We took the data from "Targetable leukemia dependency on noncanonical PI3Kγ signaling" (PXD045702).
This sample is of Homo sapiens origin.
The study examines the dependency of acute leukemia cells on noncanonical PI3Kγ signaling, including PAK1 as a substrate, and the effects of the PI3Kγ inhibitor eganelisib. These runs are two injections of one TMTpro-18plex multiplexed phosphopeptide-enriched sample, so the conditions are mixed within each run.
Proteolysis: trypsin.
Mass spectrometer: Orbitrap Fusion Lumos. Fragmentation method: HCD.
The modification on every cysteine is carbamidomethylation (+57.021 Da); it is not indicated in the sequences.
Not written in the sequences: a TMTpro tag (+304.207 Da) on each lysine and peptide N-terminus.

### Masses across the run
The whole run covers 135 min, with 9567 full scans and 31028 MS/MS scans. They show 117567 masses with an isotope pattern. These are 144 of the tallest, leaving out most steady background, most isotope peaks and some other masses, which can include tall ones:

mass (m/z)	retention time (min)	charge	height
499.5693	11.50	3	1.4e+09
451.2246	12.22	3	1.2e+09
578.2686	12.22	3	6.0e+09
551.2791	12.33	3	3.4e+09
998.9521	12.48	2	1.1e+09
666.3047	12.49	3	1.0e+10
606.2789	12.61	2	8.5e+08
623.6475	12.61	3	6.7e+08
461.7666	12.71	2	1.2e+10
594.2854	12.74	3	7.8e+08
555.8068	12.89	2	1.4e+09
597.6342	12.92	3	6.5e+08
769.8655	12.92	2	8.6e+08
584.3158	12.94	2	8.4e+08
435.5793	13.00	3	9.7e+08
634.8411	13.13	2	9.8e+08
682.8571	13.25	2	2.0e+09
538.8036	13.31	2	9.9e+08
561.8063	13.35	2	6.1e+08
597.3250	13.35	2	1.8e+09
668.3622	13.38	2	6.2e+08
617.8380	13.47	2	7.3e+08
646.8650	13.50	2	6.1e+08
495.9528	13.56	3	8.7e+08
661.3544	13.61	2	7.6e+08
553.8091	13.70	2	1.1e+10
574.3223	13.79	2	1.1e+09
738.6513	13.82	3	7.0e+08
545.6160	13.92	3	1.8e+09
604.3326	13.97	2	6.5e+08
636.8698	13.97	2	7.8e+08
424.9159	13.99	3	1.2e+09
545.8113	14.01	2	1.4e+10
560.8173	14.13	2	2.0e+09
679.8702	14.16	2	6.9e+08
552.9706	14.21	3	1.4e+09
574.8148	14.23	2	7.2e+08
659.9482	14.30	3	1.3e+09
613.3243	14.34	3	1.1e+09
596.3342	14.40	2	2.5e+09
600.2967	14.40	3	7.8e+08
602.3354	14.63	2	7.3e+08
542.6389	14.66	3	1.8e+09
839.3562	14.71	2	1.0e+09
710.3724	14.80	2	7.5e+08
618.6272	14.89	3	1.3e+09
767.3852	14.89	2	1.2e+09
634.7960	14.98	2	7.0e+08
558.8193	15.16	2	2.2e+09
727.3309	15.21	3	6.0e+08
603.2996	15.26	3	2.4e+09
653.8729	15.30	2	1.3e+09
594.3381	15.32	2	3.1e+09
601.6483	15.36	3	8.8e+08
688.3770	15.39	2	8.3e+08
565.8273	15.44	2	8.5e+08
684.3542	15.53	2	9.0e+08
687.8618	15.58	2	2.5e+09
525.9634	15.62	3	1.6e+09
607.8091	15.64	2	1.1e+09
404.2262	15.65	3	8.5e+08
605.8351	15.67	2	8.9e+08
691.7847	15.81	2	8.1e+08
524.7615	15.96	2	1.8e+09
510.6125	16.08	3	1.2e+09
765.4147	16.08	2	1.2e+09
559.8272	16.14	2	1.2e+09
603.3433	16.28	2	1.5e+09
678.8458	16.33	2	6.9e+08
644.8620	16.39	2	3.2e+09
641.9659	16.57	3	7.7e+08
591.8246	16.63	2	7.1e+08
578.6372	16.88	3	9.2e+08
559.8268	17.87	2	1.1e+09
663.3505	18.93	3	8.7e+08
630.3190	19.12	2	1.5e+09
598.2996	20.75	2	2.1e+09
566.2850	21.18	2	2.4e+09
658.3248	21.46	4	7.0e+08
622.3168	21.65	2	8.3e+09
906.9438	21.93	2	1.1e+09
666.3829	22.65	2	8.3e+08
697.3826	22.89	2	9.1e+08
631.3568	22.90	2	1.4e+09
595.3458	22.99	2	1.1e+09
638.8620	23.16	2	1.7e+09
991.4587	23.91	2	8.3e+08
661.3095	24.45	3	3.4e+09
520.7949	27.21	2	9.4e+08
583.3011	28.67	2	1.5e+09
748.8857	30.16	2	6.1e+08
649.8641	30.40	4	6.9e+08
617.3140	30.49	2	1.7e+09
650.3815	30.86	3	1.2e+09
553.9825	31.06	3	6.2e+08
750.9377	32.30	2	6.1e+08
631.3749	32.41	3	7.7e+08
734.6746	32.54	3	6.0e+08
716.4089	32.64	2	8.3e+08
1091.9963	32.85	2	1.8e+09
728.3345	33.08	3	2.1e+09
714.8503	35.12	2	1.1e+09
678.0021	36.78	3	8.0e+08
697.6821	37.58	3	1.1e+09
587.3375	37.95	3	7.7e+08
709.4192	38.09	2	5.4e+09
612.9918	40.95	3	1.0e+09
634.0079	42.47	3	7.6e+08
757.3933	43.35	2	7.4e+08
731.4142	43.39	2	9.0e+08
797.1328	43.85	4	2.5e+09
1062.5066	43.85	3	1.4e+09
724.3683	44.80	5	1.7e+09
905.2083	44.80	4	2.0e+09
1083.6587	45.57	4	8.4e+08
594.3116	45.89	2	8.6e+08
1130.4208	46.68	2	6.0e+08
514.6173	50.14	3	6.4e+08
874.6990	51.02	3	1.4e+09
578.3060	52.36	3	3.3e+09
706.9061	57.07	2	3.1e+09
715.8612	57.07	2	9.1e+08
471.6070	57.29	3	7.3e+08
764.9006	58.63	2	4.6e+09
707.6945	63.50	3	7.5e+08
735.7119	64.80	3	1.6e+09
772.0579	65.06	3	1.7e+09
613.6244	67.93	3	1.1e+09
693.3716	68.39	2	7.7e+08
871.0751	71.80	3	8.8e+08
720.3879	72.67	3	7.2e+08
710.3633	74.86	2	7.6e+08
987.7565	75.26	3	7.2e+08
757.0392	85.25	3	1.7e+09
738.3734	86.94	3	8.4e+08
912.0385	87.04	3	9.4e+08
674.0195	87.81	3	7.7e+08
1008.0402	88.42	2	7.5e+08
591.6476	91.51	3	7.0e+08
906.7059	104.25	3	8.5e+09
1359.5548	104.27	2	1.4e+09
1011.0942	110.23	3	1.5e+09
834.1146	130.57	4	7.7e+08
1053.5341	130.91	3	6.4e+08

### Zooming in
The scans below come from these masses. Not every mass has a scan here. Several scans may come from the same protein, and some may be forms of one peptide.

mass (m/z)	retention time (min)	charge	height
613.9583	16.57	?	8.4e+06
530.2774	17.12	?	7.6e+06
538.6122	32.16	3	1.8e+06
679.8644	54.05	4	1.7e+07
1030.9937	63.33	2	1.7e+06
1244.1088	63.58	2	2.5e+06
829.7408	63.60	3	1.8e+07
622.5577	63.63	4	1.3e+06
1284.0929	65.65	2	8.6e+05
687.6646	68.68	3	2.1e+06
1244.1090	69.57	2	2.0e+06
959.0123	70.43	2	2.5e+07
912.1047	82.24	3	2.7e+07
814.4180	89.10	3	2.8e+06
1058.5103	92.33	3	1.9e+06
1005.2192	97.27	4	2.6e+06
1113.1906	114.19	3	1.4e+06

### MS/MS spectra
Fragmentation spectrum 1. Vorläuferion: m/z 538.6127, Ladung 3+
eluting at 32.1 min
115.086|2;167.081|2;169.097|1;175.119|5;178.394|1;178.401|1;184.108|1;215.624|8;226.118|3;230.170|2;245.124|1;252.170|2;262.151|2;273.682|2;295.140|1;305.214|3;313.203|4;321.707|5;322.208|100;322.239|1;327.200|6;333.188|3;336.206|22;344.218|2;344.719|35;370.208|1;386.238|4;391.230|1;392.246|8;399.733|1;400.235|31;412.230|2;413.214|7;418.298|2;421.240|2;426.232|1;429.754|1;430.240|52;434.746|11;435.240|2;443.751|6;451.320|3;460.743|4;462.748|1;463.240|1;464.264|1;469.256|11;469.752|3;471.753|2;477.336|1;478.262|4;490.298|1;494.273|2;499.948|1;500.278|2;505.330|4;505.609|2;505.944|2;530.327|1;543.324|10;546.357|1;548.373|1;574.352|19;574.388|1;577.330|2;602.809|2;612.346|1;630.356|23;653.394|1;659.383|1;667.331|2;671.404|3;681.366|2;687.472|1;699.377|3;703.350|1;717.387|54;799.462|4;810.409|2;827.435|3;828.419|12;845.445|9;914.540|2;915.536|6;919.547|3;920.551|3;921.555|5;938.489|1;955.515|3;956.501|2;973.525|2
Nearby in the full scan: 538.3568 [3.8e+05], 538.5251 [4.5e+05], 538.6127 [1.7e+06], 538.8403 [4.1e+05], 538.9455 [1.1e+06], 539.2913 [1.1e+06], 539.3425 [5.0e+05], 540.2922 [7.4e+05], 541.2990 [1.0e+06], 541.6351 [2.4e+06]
Potential peptides:
1. SLS[Phospho]PQSSLPASR: firm, 99%
Peak annotations: {"int. PA": 169.097, "y1": 175.119, "y4++": 215.624, "int. PQ": 226.118, "y2-NH3": 245.124, "y2": 262.151, "intact tag": 305.214, "y3": 333.188, "b1": 392.246, "y4-H2O": 412.230, "y4-NH3": 413.214, "y4": 430.240, "y9-H2O++": 462.748, "y9-NH3++": 463.240, "y9++": 471.753, "a2": 477.336, "b2": 505.330, "y5": 543.324, "b3-H3PO4": 574.352, "y6-H2O": 612.346, "y6": 630.356, "b4-H3PO4": 671.404, "y7-H2O": 699.377, "y7": 717.387, "b5-H3PO4": 799.462, "y8-H2O": 827.435, "y8-NH3": 828.419, "y8": 845.445, "b7-H3PO4": 973.525}

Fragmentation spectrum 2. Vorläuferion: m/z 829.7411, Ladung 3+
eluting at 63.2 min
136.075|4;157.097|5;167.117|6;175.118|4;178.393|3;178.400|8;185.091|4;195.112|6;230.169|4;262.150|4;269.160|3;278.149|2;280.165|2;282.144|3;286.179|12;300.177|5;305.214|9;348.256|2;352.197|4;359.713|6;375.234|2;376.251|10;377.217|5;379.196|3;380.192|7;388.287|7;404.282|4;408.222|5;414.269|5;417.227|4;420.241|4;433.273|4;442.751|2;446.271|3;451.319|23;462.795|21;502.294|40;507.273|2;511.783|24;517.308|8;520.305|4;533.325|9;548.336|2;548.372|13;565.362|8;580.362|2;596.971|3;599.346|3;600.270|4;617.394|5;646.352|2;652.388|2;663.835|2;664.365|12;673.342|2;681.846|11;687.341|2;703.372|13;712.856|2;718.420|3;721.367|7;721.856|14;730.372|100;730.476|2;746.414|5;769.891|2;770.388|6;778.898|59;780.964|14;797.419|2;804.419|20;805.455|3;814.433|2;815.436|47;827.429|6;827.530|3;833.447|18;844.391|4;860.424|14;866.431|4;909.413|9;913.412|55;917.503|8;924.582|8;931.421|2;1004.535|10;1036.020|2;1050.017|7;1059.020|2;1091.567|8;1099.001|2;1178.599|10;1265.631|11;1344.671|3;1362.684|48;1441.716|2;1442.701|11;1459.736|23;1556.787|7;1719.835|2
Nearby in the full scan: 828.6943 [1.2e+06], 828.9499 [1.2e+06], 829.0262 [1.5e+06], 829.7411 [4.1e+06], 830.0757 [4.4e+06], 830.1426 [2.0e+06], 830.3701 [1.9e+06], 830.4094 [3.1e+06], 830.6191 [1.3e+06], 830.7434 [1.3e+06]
Potential peptides:
1. AGS[Phospho]PFSPPPSSSSLTGEAAISR: firm, 99%
Peak annotations: {"int. SP-CO": 157.097, "int. PP-CO": 167.117, "y1": 175.118, "int. SP": 185.091, "int. PP": 195.112, "y2": 262.150, "int. SPP": 282.144, "intact tag": 305.214, "a1": 348.256, "y3": 375.234, "b1": 376.251, "int. SPPP": 379.196, "b2": 433.273, "y4": 446.271, "b3-H3PO4": 502.294, "y5": 517.308, "b4-H3PO4": 599.346, "b3": 600.270, "y6": 646.352, "y14++": 681.846, "y7": 703.372, "y15-H2O++": 721.367, "y15-NH3++": 721.856, "y15++": 730.372, "b5-H3PO4": 746.414, "y16-H2O++": 769.891, "y16-NH3++": 770.388, "y16++": 778.898, "y8": 804.419, "b6-H3PO4": 833.447, "b5": 844.391, "b6-H2O": 913.412, "y9": 917.503, "b6": 931.421, "y10": 1004.535, "y11": 1091.567, "y12": 1178.599, "y13": 1265.631, "y14-H2O": 1344.671, "y14": 1362.684, "y15-H2O": 1441.716, "y15-NH3": 1442.701, "y15": 1459.736, "y16": 1556.787}

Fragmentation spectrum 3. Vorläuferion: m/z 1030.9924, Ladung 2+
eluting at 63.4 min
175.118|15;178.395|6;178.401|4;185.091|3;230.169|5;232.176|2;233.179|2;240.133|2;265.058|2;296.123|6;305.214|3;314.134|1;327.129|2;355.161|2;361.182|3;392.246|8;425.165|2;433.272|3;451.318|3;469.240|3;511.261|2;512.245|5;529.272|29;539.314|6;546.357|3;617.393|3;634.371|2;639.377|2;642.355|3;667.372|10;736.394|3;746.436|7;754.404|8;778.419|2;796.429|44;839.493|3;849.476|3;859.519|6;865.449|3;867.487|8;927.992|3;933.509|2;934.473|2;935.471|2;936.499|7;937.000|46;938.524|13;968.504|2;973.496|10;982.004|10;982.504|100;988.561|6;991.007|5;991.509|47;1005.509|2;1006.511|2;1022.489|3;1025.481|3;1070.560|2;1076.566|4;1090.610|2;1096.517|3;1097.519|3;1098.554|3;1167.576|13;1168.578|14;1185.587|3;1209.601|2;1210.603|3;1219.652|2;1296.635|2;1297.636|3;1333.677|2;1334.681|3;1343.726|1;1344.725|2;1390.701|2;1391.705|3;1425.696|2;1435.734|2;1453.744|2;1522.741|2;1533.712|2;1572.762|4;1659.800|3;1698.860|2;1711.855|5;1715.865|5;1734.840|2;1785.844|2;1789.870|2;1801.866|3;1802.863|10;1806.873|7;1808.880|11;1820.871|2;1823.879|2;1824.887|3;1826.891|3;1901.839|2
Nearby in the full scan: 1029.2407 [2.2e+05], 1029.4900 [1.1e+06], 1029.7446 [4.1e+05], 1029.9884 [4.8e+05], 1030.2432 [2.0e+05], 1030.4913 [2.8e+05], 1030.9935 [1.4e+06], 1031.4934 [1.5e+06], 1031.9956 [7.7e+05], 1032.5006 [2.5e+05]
Potential peptides:
1. SFQSLACS[Phospho]PGLPAADR: firm, 99%
Peak annotations: {"y1": 175.118, "int. PAA": 240.133, "intact tag": 305.214, "int. PAAD": 355.161, "y3": 361.182, "b1": 392.246, "y5-H2O": 511.261, "y5-NH3": 512.245, "y5": 529.272, "b2": 539.314, "a3": 639.377, "y6": 642.355, "b3": 667.372, "b4-H2O": 736.394, "b4": 754.404, "y8-H2O": 778.419, "y8": 796.429, "a5": 839.493, "b5-H2O": 849.476, "y9-H3PO4": 865.449, "b5": 867.487, "b6": 938.524, "precursor-H3PO4++": 982.004, "y10-H3PO4": 1025.481, "a7": 1070.560, "y11-H3PO4": 1096.517, "y11-H3PO4 iso1": 1097.519, "b7": 1098.554, "b8-H3PO4": 1167.576, "b8-H3PO4 iso1": 1168.578, "y12-H3PO4": 1209.601, "y13-H3PO4": 1296.635, "y13-H3PO4 iso1": 1297.636}

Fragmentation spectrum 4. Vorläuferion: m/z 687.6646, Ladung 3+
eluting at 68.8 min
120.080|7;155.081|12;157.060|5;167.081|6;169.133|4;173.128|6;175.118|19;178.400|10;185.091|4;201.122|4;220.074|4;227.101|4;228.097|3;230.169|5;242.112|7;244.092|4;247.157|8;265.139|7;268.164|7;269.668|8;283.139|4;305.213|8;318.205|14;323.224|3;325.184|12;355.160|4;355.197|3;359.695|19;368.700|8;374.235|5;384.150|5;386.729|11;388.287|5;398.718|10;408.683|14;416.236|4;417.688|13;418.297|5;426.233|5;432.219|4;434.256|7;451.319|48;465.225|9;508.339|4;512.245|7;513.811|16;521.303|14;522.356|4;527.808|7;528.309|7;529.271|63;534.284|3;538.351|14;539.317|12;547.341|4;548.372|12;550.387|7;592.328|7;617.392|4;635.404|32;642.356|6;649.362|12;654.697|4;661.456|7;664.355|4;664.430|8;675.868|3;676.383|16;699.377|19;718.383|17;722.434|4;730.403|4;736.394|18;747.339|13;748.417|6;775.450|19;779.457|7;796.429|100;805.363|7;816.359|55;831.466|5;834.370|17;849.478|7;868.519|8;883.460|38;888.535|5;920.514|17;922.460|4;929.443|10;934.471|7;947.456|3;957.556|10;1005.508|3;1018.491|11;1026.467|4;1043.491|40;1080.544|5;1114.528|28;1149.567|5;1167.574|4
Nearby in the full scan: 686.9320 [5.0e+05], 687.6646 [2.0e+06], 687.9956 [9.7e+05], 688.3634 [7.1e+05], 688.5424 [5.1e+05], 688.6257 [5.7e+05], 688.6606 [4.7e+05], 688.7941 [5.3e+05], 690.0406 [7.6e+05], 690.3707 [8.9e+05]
Same neutral mass as scan 3, in a different charge state, but 5 min later. A modification may sit on another residue here, which would move the fragments between the two sites. Shared peaks include that scan's y1, y5, y6 and y8.
Potential peptides:
1. S[Phospho]FQSLACSPGLPAADR: firm, 99%
Peak annotations: {"F immonium": 120.080, "int. PG": 155.081, "int. SP-H2O": 167.081, "int. SL-CO": 173.128, "y1": 175.118, "int. SP": 185.091, "int. SL": 201.122, "int. SPG": 242.112, "y5++": 265.139, "int. PGL": 268.164, "intact tag": 305.213, "int. PAAD": 355.160, "int. SPGL": 355.197, "y8++": 398.718, "y4": 432.219, "y5-NH3": 512.245, "b2-H3PO4": 521.303, "y5": 529.271, "y6": 642.356, "b3-H3PO4": 649.362, "y7": 699.377, "b4-H3PO4": 736.394, "b3": 747.339, "y8": 796.429, "b4-H2O": 816.359, "b4": 834.370, "b5-H3PO4": 849.478, "y9": 883.460, "b6-H3PO4": 920.514, "b5-H2O": 929.443, "b5": 947.456, "b6": 1018.491, "y10-NH3": 1026.467, "y10": 1043.491, "b7-H3PO4": 1080.544, "y11": 1114.528, "b8-H3PO4": 1167.574}

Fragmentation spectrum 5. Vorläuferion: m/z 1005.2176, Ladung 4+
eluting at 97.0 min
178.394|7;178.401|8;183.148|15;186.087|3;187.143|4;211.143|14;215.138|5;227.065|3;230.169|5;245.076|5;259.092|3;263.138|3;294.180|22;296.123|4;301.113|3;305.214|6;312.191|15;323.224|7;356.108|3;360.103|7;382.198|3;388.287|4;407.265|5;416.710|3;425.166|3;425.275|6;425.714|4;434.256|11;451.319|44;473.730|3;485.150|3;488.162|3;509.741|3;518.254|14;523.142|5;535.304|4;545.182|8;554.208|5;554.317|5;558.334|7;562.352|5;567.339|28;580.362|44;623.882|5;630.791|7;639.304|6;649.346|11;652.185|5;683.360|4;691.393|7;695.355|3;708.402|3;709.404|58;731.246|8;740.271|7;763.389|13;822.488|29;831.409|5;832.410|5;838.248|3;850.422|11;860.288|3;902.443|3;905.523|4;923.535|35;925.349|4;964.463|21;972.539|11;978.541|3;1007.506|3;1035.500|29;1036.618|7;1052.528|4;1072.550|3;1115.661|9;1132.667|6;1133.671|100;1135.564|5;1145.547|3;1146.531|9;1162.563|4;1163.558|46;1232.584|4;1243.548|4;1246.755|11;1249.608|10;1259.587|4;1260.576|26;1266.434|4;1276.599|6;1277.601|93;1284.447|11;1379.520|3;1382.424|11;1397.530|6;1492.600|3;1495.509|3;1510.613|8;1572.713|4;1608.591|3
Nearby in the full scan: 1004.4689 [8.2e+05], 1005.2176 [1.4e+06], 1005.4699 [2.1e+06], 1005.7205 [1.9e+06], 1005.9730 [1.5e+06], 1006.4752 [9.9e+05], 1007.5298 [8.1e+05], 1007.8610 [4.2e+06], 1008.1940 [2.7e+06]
Potential peptides:
1. ETNNSNAQNPS[Phospho]EEEGEGQDEDILPLTLEEK: firm, 99%
Peak annotations: {"int. LP-CO": 183.148, "int. NA": 186.087, "int. LT-CO": 187.143, "int. LP": 211.143, "int. LT": 215.138, "int. DE-H2O": 227.065, "int. DE": 245.076, "int. EE": 259.092, "int. PLT-H2O": 294.180, "int. GQD": 301.113, "intact tag": 305.214, "int. PLT": 312.191, "int. DED": 360.103, "int. LPLT": 425.275, "b1": 434.256, "y1": 451.319, "int. QDED": 488.162, "int. PS[Phospho]EE": 523.142, "b2": 535.304, "int. PLTLE": 554.317, "y7-H2O++": 558.334, "y2-H2O": 562.352, "y7++": 567.339, "y2": 580.362, "y8++": 623.882, "b3": 649.346, "int. PS[Phospho]EEE": 652.185, "int. PLTLEE": 683.360, "y3-H2O": 691.393, "y3": 709.404, "b4": 763.389, "y4": 822.488, "b5-H2O": 832.410, "b5": 850.422, "y5-H2O": 905.523, "y5": 923.535, "b6": 964.463, "a7": 1007.506, "b7": 1035.500, "y6": 1036.618, "y7-H2O": 1115.661, "y7": 1133.671, "a8": 1135.564, "b8-H2O": 1145.547, "b8-NH3": 1146.531, "b8": 1163.558, "y8": 1246.755, "a9": 1249.608, "b9-H2O": 1259.587, "b9-NH3": 1260.576, "b9": 1277.601, "b12-H3PO4": 1572.713}

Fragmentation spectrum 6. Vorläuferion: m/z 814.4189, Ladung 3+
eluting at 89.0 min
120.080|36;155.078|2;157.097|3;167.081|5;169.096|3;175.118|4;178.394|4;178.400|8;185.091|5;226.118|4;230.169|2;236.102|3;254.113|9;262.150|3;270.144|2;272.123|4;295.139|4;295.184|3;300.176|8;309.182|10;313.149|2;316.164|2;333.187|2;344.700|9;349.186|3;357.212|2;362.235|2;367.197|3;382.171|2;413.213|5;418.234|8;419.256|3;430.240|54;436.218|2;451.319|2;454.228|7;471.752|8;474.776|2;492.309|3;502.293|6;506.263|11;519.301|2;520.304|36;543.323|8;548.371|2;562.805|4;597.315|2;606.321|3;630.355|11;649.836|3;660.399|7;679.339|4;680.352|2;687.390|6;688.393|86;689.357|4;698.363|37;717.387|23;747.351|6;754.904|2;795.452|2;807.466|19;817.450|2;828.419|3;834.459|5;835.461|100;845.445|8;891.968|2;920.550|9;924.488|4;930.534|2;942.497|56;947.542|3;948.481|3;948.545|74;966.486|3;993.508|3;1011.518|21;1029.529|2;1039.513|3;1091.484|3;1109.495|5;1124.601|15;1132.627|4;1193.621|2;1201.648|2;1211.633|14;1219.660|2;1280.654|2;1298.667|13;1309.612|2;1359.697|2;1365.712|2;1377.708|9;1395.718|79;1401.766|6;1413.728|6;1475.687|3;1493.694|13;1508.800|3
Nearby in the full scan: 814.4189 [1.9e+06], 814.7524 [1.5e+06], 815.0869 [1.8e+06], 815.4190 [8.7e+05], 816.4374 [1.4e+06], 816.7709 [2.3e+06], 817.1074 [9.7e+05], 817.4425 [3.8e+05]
Compared with scan 1, this peptide measures about 827.42 Da heavier. Shared peaks include that scan's y2, y3, y4, y5, y6, y7, y8 and y9++. Moved by the same mass: that scan's b1 to 1219.660 (b10 here).
Potential peptides:
1. GGTPAFLPSSLS[Phospho]PQSSLPASR: firm, 99%
Peak annotations: {"F immonium": 120.080, "int. PS-CO": 157.097, "int. PS-H2O": 167.081, "int. PA": 169.096, "y1": 175.118, "int. PS": 185.091, "int. PQ": 226.118, "int. PSS-H2O": 254.113, "y2": 262.150, "int. TPA": 270.144, "int. PSS": 272.123, "int. PQS-H2O": 295.139, "int. PQS": 313.149, "y3-NH3": 316.164, "y3": 333.187, "b1": 362.235, "y4-NH3": 413.213, "b2": 419.256, "y4": 430.240, "y9++": 471.752, "a3": 492.309, "b3-H2O": 502.293, "y10-H3PO4++": 506.263, "b3": 520.304, "y5": 543.323, "y11-H3PO4++": 562.805, "y12-H3PO4++": 606.321, "y6": 630.355, "y13-H3PO4++": 649.836, "a5": 660.399, "b5": 688.393, "y14-H3PO4++": 698.363, "y7": 717.387, "y14++": 747.351, "y15-H3PO4++": 754.904, "a6": 807.466, "b6-H2O": 817.450, "y8-NH3": 828.419, "b6": 835.461, "y8": 845.445, "a7": 920.550, "y9-H2O": 924.488, "b7-H2O": 930.534, "y9": 942.497, "b7": 948.545, "y10-H3PO4": 1011.518, "y10-H2O": 1091.484, "y10": 1109.495, "y11-H3PO4": 1124.601, "b9": 1132.627, "b10-H2O": 1201.648, "y12-H3PO4": 1211.633, "b10": 1219.660, "y13-H3PO4": 1298.667, "y12": 1309.612, "y14-H3PO4": 1395.718, "b12-H3PO4": 1401.766, "y14-H2O": 1475.687, "y14": 1493.694, "y15-H3PO4": 1508.800}

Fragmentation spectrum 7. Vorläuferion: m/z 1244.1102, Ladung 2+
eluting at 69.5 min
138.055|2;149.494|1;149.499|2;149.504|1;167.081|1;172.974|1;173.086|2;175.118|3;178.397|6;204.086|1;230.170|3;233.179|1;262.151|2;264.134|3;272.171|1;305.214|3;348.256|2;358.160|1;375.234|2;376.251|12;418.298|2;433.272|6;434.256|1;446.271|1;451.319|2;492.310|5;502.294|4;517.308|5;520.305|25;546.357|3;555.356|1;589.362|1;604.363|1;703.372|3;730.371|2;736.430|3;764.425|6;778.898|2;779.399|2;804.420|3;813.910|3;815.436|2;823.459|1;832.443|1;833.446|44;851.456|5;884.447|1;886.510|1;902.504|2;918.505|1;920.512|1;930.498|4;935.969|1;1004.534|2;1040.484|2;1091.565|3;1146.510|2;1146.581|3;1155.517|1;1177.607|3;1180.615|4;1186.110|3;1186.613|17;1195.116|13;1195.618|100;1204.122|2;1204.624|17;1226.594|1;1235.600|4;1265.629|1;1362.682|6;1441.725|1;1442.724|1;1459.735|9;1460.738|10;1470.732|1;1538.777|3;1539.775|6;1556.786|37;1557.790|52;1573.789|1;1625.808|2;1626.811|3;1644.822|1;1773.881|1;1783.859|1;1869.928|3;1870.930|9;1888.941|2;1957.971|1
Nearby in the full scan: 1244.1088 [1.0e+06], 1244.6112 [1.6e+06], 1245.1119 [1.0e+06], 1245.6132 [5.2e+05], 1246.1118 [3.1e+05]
Same neutral mass as scan 2, in a different charge state, but 6 min later. A modification may sit on another residue here, which would move the fragments between the two sites. Recurring here: scan 2's y10, y11, y13, y14, y15, y15++, y16 and y16++.
Potential peptides:
1. AGSPFS[Phospho]PPPSSSSLTGEAAISR: firm, 99%
Peak annotations: {"y1": 175.118, "y2": 262.151, "intact tag": 305.214, "a1": 348.256, "y3": 375.234, "b1": 376.251, "b2": 433.272, "y4": 446.271, "a3": 492.310, "b3-H2O": 502.294, "y5": 517.308, "b3": 520.305, "y7": 703.372, "y15++": 730.371, "a5": 736.430, "b5": 764.425, "y16++": 778.898, "y16++ iso1": 779.399, "y8": 804.420, "b6-H3PO4": 833.446, "b7-H3PO4": 930.498, "y10": 1004.534, "y11": 1091.565, "precursor-H3PO4++": 1195.116, "precursor-NH3++": 1235.600, "y13": 1265.629, "y14": 1362.682, "y15-H2O": 1441.725, "y15-H2O iso1": 1442.724, "y15": 1459.735, "y15 iso1": 1460.738, "y16-H2O": 1538.777, "y16-NH3": 1539.775, "y16": 1556.786, "y16 iso1": 1557.790, "y17-H3PO4": 1625.808, "y17-H3PO4 iso1": 1626.811, "y19-H3PO4": 1869.928}

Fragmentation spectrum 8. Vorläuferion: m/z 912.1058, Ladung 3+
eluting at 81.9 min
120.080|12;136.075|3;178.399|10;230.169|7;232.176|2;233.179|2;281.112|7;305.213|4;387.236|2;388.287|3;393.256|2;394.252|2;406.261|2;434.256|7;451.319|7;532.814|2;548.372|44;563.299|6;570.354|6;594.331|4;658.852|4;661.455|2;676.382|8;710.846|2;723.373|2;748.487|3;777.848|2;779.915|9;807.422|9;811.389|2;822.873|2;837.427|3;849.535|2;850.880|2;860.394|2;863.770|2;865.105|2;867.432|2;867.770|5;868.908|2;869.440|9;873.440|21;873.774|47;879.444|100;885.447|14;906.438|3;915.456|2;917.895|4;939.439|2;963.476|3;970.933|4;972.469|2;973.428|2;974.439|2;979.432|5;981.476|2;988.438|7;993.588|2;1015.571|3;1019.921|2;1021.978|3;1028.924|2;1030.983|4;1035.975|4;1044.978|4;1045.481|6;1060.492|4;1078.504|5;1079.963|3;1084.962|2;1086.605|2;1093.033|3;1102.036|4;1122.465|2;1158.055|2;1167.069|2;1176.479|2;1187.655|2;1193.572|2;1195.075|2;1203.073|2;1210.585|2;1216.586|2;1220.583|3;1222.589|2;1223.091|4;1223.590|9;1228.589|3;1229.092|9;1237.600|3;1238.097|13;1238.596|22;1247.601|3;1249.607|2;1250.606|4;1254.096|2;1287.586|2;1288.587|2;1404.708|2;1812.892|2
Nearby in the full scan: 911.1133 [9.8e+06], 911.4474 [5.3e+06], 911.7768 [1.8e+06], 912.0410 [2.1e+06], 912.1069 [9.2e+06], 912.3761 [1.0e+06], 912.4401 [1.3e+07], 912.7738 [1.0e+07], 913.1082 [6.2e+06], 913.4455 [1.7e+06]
Potential peptides:
1. TEENVSDGSPNAGSVEQT[Phospho]PK: tentative, 55%
2. TEENVSDGS[Phospho]PNAGSVEQTPK: speculative, 20%
3. TEENVSDGSPNAGS[Phospho]VEQTPK: speculative, 5%
4. TEENVS[Phospho]DGSPNAGSVEQTPK: speculative, 5%
The site of the modification is ambiguous.
Peak annotations for the first candidate: {"intact tag": 305.213, "b1": 406.261, "y1": 451.319, "y2": 548.372, "y10-H3PO4++": 658.852, "precursor-H3PO4+++": 879.444, "y17++": 1035.975}

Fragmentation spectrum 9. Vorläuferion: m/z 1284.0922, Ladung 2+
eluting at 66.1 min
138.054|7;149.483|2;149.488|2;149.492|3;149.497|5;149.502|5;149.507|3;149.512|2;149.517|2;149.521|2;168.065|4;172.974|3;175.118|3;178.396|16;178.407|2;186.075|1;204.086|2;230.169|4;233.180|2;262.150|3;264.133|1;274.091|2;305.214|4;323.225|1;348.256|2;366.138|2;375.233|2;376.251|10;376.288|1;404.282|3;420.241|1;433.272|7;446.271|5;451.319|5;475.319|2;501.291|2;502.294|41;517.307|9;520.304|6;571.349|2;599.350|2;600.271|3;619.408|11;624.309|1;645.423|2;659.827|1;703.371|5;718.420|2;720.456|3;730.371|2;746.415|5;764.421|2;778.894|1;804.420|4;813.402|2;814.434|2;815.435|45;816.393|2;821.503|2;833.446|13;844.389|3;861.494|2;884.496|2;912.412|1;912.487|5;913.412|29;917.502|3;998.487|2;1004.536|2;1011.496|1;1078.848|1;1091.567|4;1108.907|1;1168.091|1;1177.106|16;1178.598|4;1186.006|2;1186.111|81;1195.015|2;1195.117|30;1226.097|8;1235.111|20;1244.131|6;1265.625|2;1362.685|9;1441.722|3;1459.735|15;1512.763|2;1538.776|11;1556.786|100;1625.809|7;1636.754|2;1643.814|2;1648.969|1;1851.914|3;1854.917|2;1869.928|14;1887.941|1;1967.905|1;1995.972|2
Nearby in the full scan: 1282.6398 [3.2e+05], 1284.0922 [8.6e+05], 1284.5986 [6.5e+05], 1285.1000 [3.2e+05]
Against scan 7, the neutral mass is about 79.96 Da heavier. The peaks in common include that scan's y10, y11, y13, y14, y15, y15++, y16 and y16++. Shifted by that mass: that scan's b3 to 600.271, b5 to 844.389.
Potential peptides:
1. AGS[Phospho]PFS[Phospho]PPPSSSSLTGEAAISR: firm, 99%
Peak annotations: {"y1": 175.118, "y2": 262.150, "intact tag": 305.214, "a1": 348.256, "y3": 375.233, "b1": 376.251, "b2": 433.272, "y4": 446.271, "b3-H3PO4": 502.294, "y5": 517.307, "b4-H3PO4": 599.350, "b3": 600.271, "y13-H2O++": 624.309, "y7": 703.371, "y15++": 730.371, "b5-H3PO4": 746.415, "y16++": 778.894, "y8": 804.420, "y17-H3PO4++": 813.402, "a5": 816.393, "b5": 844.389, "b6-H3PO4": 913.412, "y9": 917.502, "y10": 1004.536, "y11": 1091.567, "y12": 1178.598, "y13": 1265.625, "y14": 1362.685, "y15-H2O": 1441.722, "y15": 1459.735, "y16-H2O": 1538.776, "y16": 1556.786, "y17-H3PO4": 1625.809, "y19-H3PO4": 1869.928, "y19": 1967.905}

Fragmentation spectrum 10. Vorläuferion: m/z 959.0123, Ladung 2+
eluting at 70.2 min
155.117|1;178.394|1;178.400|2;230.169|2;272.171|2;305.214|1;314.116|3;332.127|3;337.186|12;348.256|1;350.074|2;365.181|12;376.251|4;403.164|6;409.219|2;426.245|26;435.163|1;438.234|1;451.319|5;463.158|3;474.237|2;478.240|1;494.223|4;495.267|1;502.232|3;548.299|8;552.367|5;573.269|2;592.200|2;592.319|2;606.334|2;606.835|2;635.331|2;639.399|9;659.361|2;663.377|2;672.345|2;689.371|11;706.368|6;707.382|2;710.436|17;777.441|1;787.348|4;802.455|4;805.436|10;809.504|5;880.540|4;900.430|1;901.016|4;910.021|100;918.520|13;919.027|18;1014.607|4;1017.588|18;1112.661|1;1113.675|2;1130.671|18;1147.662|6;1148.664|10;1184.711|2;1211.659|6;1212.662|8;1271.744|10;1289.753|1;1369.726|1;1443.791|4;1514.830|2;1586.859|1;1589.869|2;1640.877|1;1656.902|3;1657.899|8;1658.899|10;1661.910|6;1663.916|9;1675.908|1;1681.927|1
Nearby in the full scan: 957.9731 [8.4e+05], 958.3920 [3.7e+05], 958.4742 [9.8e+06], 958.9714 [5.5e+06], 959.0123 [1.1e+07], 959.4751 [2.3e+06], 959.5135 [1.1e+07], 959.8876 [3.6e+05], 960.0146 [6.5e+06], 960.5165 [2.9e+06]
Potential peptides:
1. AGDSAVLVLPPS[Phospho]PGPR: firm, 99%
Peak annotations: {"y2": 272.171, "intact tag": 305.214, "a1": 348.256, "b1": 376.251, "y4-NH3": 409.219, "y4": 426.245, "y5-H3PO4": 495.267, "b3": 548.299, "y6-H3PO4": 592.319, "y11++": 606.334, "y11++ iso1": 606.835, "b4": 635.331, "y7-H3PO4": 689.371, "b5": 706.368, "a6": 777.441, "y7": 787.348, "y8-H3PO4": 802.455, "b6": 805.436, "y8": 900.430, "precursor-H3PO4++": 910.021, "b7": 918.520, "y10-H3PO4": 1014.607, "b8": 1017.588, "b9-H2O": 1112.661, "y11-H3PO4": 1113.675, "b9": 1130.671, "y12-H3PO4": 1184.711, "y11": 1211.659, "y11 iso1": 1212.662, "y13-H3PO4": 1271.744, "y13": 1369.726, "y15-H3PO4": 1443.791}

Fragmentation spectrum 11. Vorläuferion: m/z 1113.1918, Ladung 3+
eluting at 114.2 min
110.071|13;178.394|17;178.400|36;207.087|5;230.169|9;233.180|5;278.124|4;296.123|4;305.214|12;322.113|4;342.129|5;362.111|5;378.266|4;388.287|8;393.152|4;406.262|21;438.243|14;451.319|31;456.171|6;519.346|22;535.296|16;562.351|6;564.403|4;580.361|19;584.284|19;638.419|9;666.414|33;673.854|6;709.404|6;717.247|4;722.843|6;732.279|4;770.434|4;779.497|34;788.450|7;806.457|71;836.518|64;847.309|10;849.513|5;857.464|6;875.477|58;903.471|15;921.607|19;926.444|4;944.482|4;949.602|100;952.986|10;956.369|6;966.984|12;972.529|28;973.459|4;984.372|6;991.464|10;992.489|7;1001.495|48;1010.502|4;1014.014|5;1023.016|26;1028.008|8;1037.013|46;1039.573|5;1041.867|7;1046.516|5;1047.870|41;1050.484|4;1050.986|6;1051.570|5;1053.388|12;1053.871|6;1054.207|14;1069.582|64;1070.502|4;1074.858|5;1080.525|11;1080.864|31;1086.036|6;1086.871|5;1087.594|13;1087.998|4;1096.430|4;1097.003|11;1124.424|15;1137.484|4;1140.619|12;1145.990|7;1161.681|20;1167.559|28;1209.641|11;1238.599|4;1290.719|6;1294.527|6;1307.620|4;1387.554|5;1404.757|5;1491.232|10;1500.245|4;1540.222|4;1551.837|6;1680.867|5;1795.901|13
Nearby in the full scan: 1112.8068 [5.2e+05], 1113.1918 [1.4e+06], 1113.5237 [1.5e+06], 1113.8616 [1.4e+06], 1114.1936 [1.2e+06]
Potential peptides:
1. TLFLGIPDENFEDHS[Phospho]APPS[Phospho]PEEK: firm, 99%
Peak annotations: {"H immonium": 110.071, "intact tag": 305.214, "int. PDE": 342.129, "int. PPS[Phospho]": 362.111, "a1": 378.266, "b1": 406.262, "y5-H3PO4++": 438.243, "y1": 451.319, "int. PDEN": 456.171, "b2": 519.346, "y7-H3PO4++": 535.296, "y2-H2O": 562.351, "y2": 580.361, "y7++": 584.284, "a3": 638.419, "b3": 666.414, "y3": 709.404, "int. PPS[Phospho]PEE": 717.247, "y10-H3PO4++": 722.843, "int. PDENFE": 732.279, "b4": 779.497, "y4-H2O": 788.450, "y4": 806.457, "b5": 836.518, "y5-H3PO4": 875.477, "a6": 921.607, "b6": 949.602, "b14++": 966.984, "y6-H3PO4": 972.529, "y5": 973.459, "b15-H3PO4++": 1001.495, "b16-H3PO4++": 1037.013, "b15++": 1050.484, "b15++ iso1": 1050.986, "y7-H3PO4": 1069.582, "y6": 1070.502, "precursor-H3PO4+++": 1080.525, "precursor-H3PO4+++ iso1": 1080.864, "y8-H3PO4": 1140.619, "y17-H3PO4++": 1145.990, "b8": 1161.681, "y7": 1167.559, "y8": 1238.599, "b9": 1290.719, "y9-H3PO4": 1307.620, "b10": 1404.757, "b11": 1551.837, "b12": 1680.867, "b13": 1795.901}

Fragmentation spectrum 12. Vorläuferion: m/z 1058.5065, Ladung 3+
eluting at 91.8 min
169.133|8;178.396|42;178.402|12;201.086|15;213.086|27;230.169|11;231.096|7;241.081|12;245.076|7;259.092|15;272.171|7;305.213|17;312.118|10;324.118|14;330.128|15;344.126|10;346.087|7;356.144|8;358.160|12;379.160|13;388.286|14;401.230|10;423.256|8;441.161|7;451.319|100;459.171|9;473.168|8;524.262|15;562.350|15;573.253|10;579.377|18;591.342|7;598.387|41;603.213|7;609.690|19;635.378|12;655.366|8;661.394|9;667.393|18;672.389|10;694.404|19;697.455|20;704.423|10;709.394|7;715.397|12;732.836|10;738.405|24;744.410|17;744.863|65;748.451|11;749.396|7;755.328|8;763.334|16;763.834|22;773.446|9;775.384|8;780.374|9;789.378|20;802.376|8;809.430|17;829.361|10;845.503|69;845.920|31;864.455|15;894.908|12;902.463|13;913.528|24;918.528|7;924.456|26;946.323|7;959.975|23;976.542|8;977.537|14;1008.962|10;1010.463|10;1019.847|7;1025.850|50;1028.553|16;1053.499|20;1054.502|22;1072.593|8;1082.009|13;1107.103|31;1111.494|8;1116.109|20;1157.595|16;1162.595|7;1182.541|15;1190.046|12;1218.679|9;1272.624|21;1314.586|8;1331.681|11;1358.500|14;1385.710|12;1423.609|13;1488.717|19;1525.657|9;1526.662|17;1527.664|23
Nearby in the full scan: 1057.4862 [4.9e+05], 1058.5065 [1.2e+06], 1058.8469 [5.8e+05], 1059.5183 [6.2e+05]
Potential peptides:
1. SSRPS[Phospho]MDSEGGSLLLDEDSEVFK: fair, 80%
Peak annotations: {"intact tag": 305.213, "int. LDE": 358.160, "b5-H3PO4++": 401.230, "y1": 451.319, "b7-H3PO4++": 524.262, "b7++": 573.253, "y2": 598.387, "b3": 635.378, "y3": 697.455, "b4-NH3": 715.397, "b12-H3PO4++": 732.836, "b13-H3PO4++": 789.378, "b13-H2O++": 829.361, "b14-H3PO4++": 845.920, "b14++": 894.908, "b15-H3PO4++": 902.463, "y5": 913.528, "b16-H3PO4++": 959.975, "b16++": 1008.962, "precursor-H3PO4+++": 1025.850, "y6": 1028.553, "b18-H3PO4++": 1082.009, "y7": 1157.595, "b20-H3PO4++": 1190.046, "y8": 1272.624, "y9": 1385.710}

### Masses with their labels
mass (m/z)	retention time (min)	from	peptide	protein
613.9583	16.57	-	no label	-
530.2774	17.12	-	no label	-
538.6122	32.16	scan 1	SLS[Phospho]PQSSLPASR	PDLIM2
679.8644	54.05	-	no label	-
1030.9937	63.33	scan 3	SFQSLACS[Phospho]PGLPAADR	PDLIM2
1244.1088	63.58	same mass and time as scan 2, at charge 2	AGS[Phospho]PFSPPPSSSSLTGEAAISR	PDLIM2
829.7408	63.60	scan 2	AGS[Phospho]PFSPPPSSSSLTGEAAISR	PDLIM2
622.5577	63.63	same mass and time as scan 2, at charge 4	AGS[Phospho]PFSPPPSSSSLTGEAAISR	PDLIM2
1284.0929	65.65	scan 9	AGS[Phospho]PFS[Phospho]PPPSSSSLTGEAAISR	PDLIM2
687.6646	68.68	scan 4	S[Phospho]FQSLACSPGLPAADR	PDLIM2
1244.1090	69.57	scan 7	AGSPFS[Phospho]PPPSSSSLTGEAAISR	PDLIM2
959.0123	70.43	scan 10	AGDSAVLVLPPS[Phospho]PGPR	PDLIM2
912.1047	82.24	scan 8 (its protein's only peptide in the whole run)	TEENVSDGSPNAGSVEQT[Phospho]PK (site uncertain)	CDKN1B (rests on one peptide)
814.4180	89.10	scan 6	GGTPAFLPSSLS[Phospho]PQSSLPASR	PDLIM2
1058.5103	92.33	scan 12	SSRPS[Phospho]MDSEGGSLLLDEDSEVFK (uncertain)	PDLIM2, if the peptide is right
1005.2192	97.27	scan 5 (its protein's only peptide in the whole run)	ETNNSNAQNPS[Phospho]EEEGEGQDEDILPLTLEEK	THAP12 (rests on one peptide)
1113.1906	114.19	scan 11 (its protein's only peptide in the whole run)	TLFLGIPDENFEDHS[Phospho]APPS[Phospho]PEEK	MAP3K5 (rests on one peptide)

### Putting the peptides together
- Scans 1, 2, 3, 4, 6, 7, 9 and 10: 5 peptides of PDZ and LIM domain protein 2 (PDLIM2, Q96JY6). These scans cover residues 132-169, 186-201 and 255-275 of its 352 residues. Scan 12 may belong here too.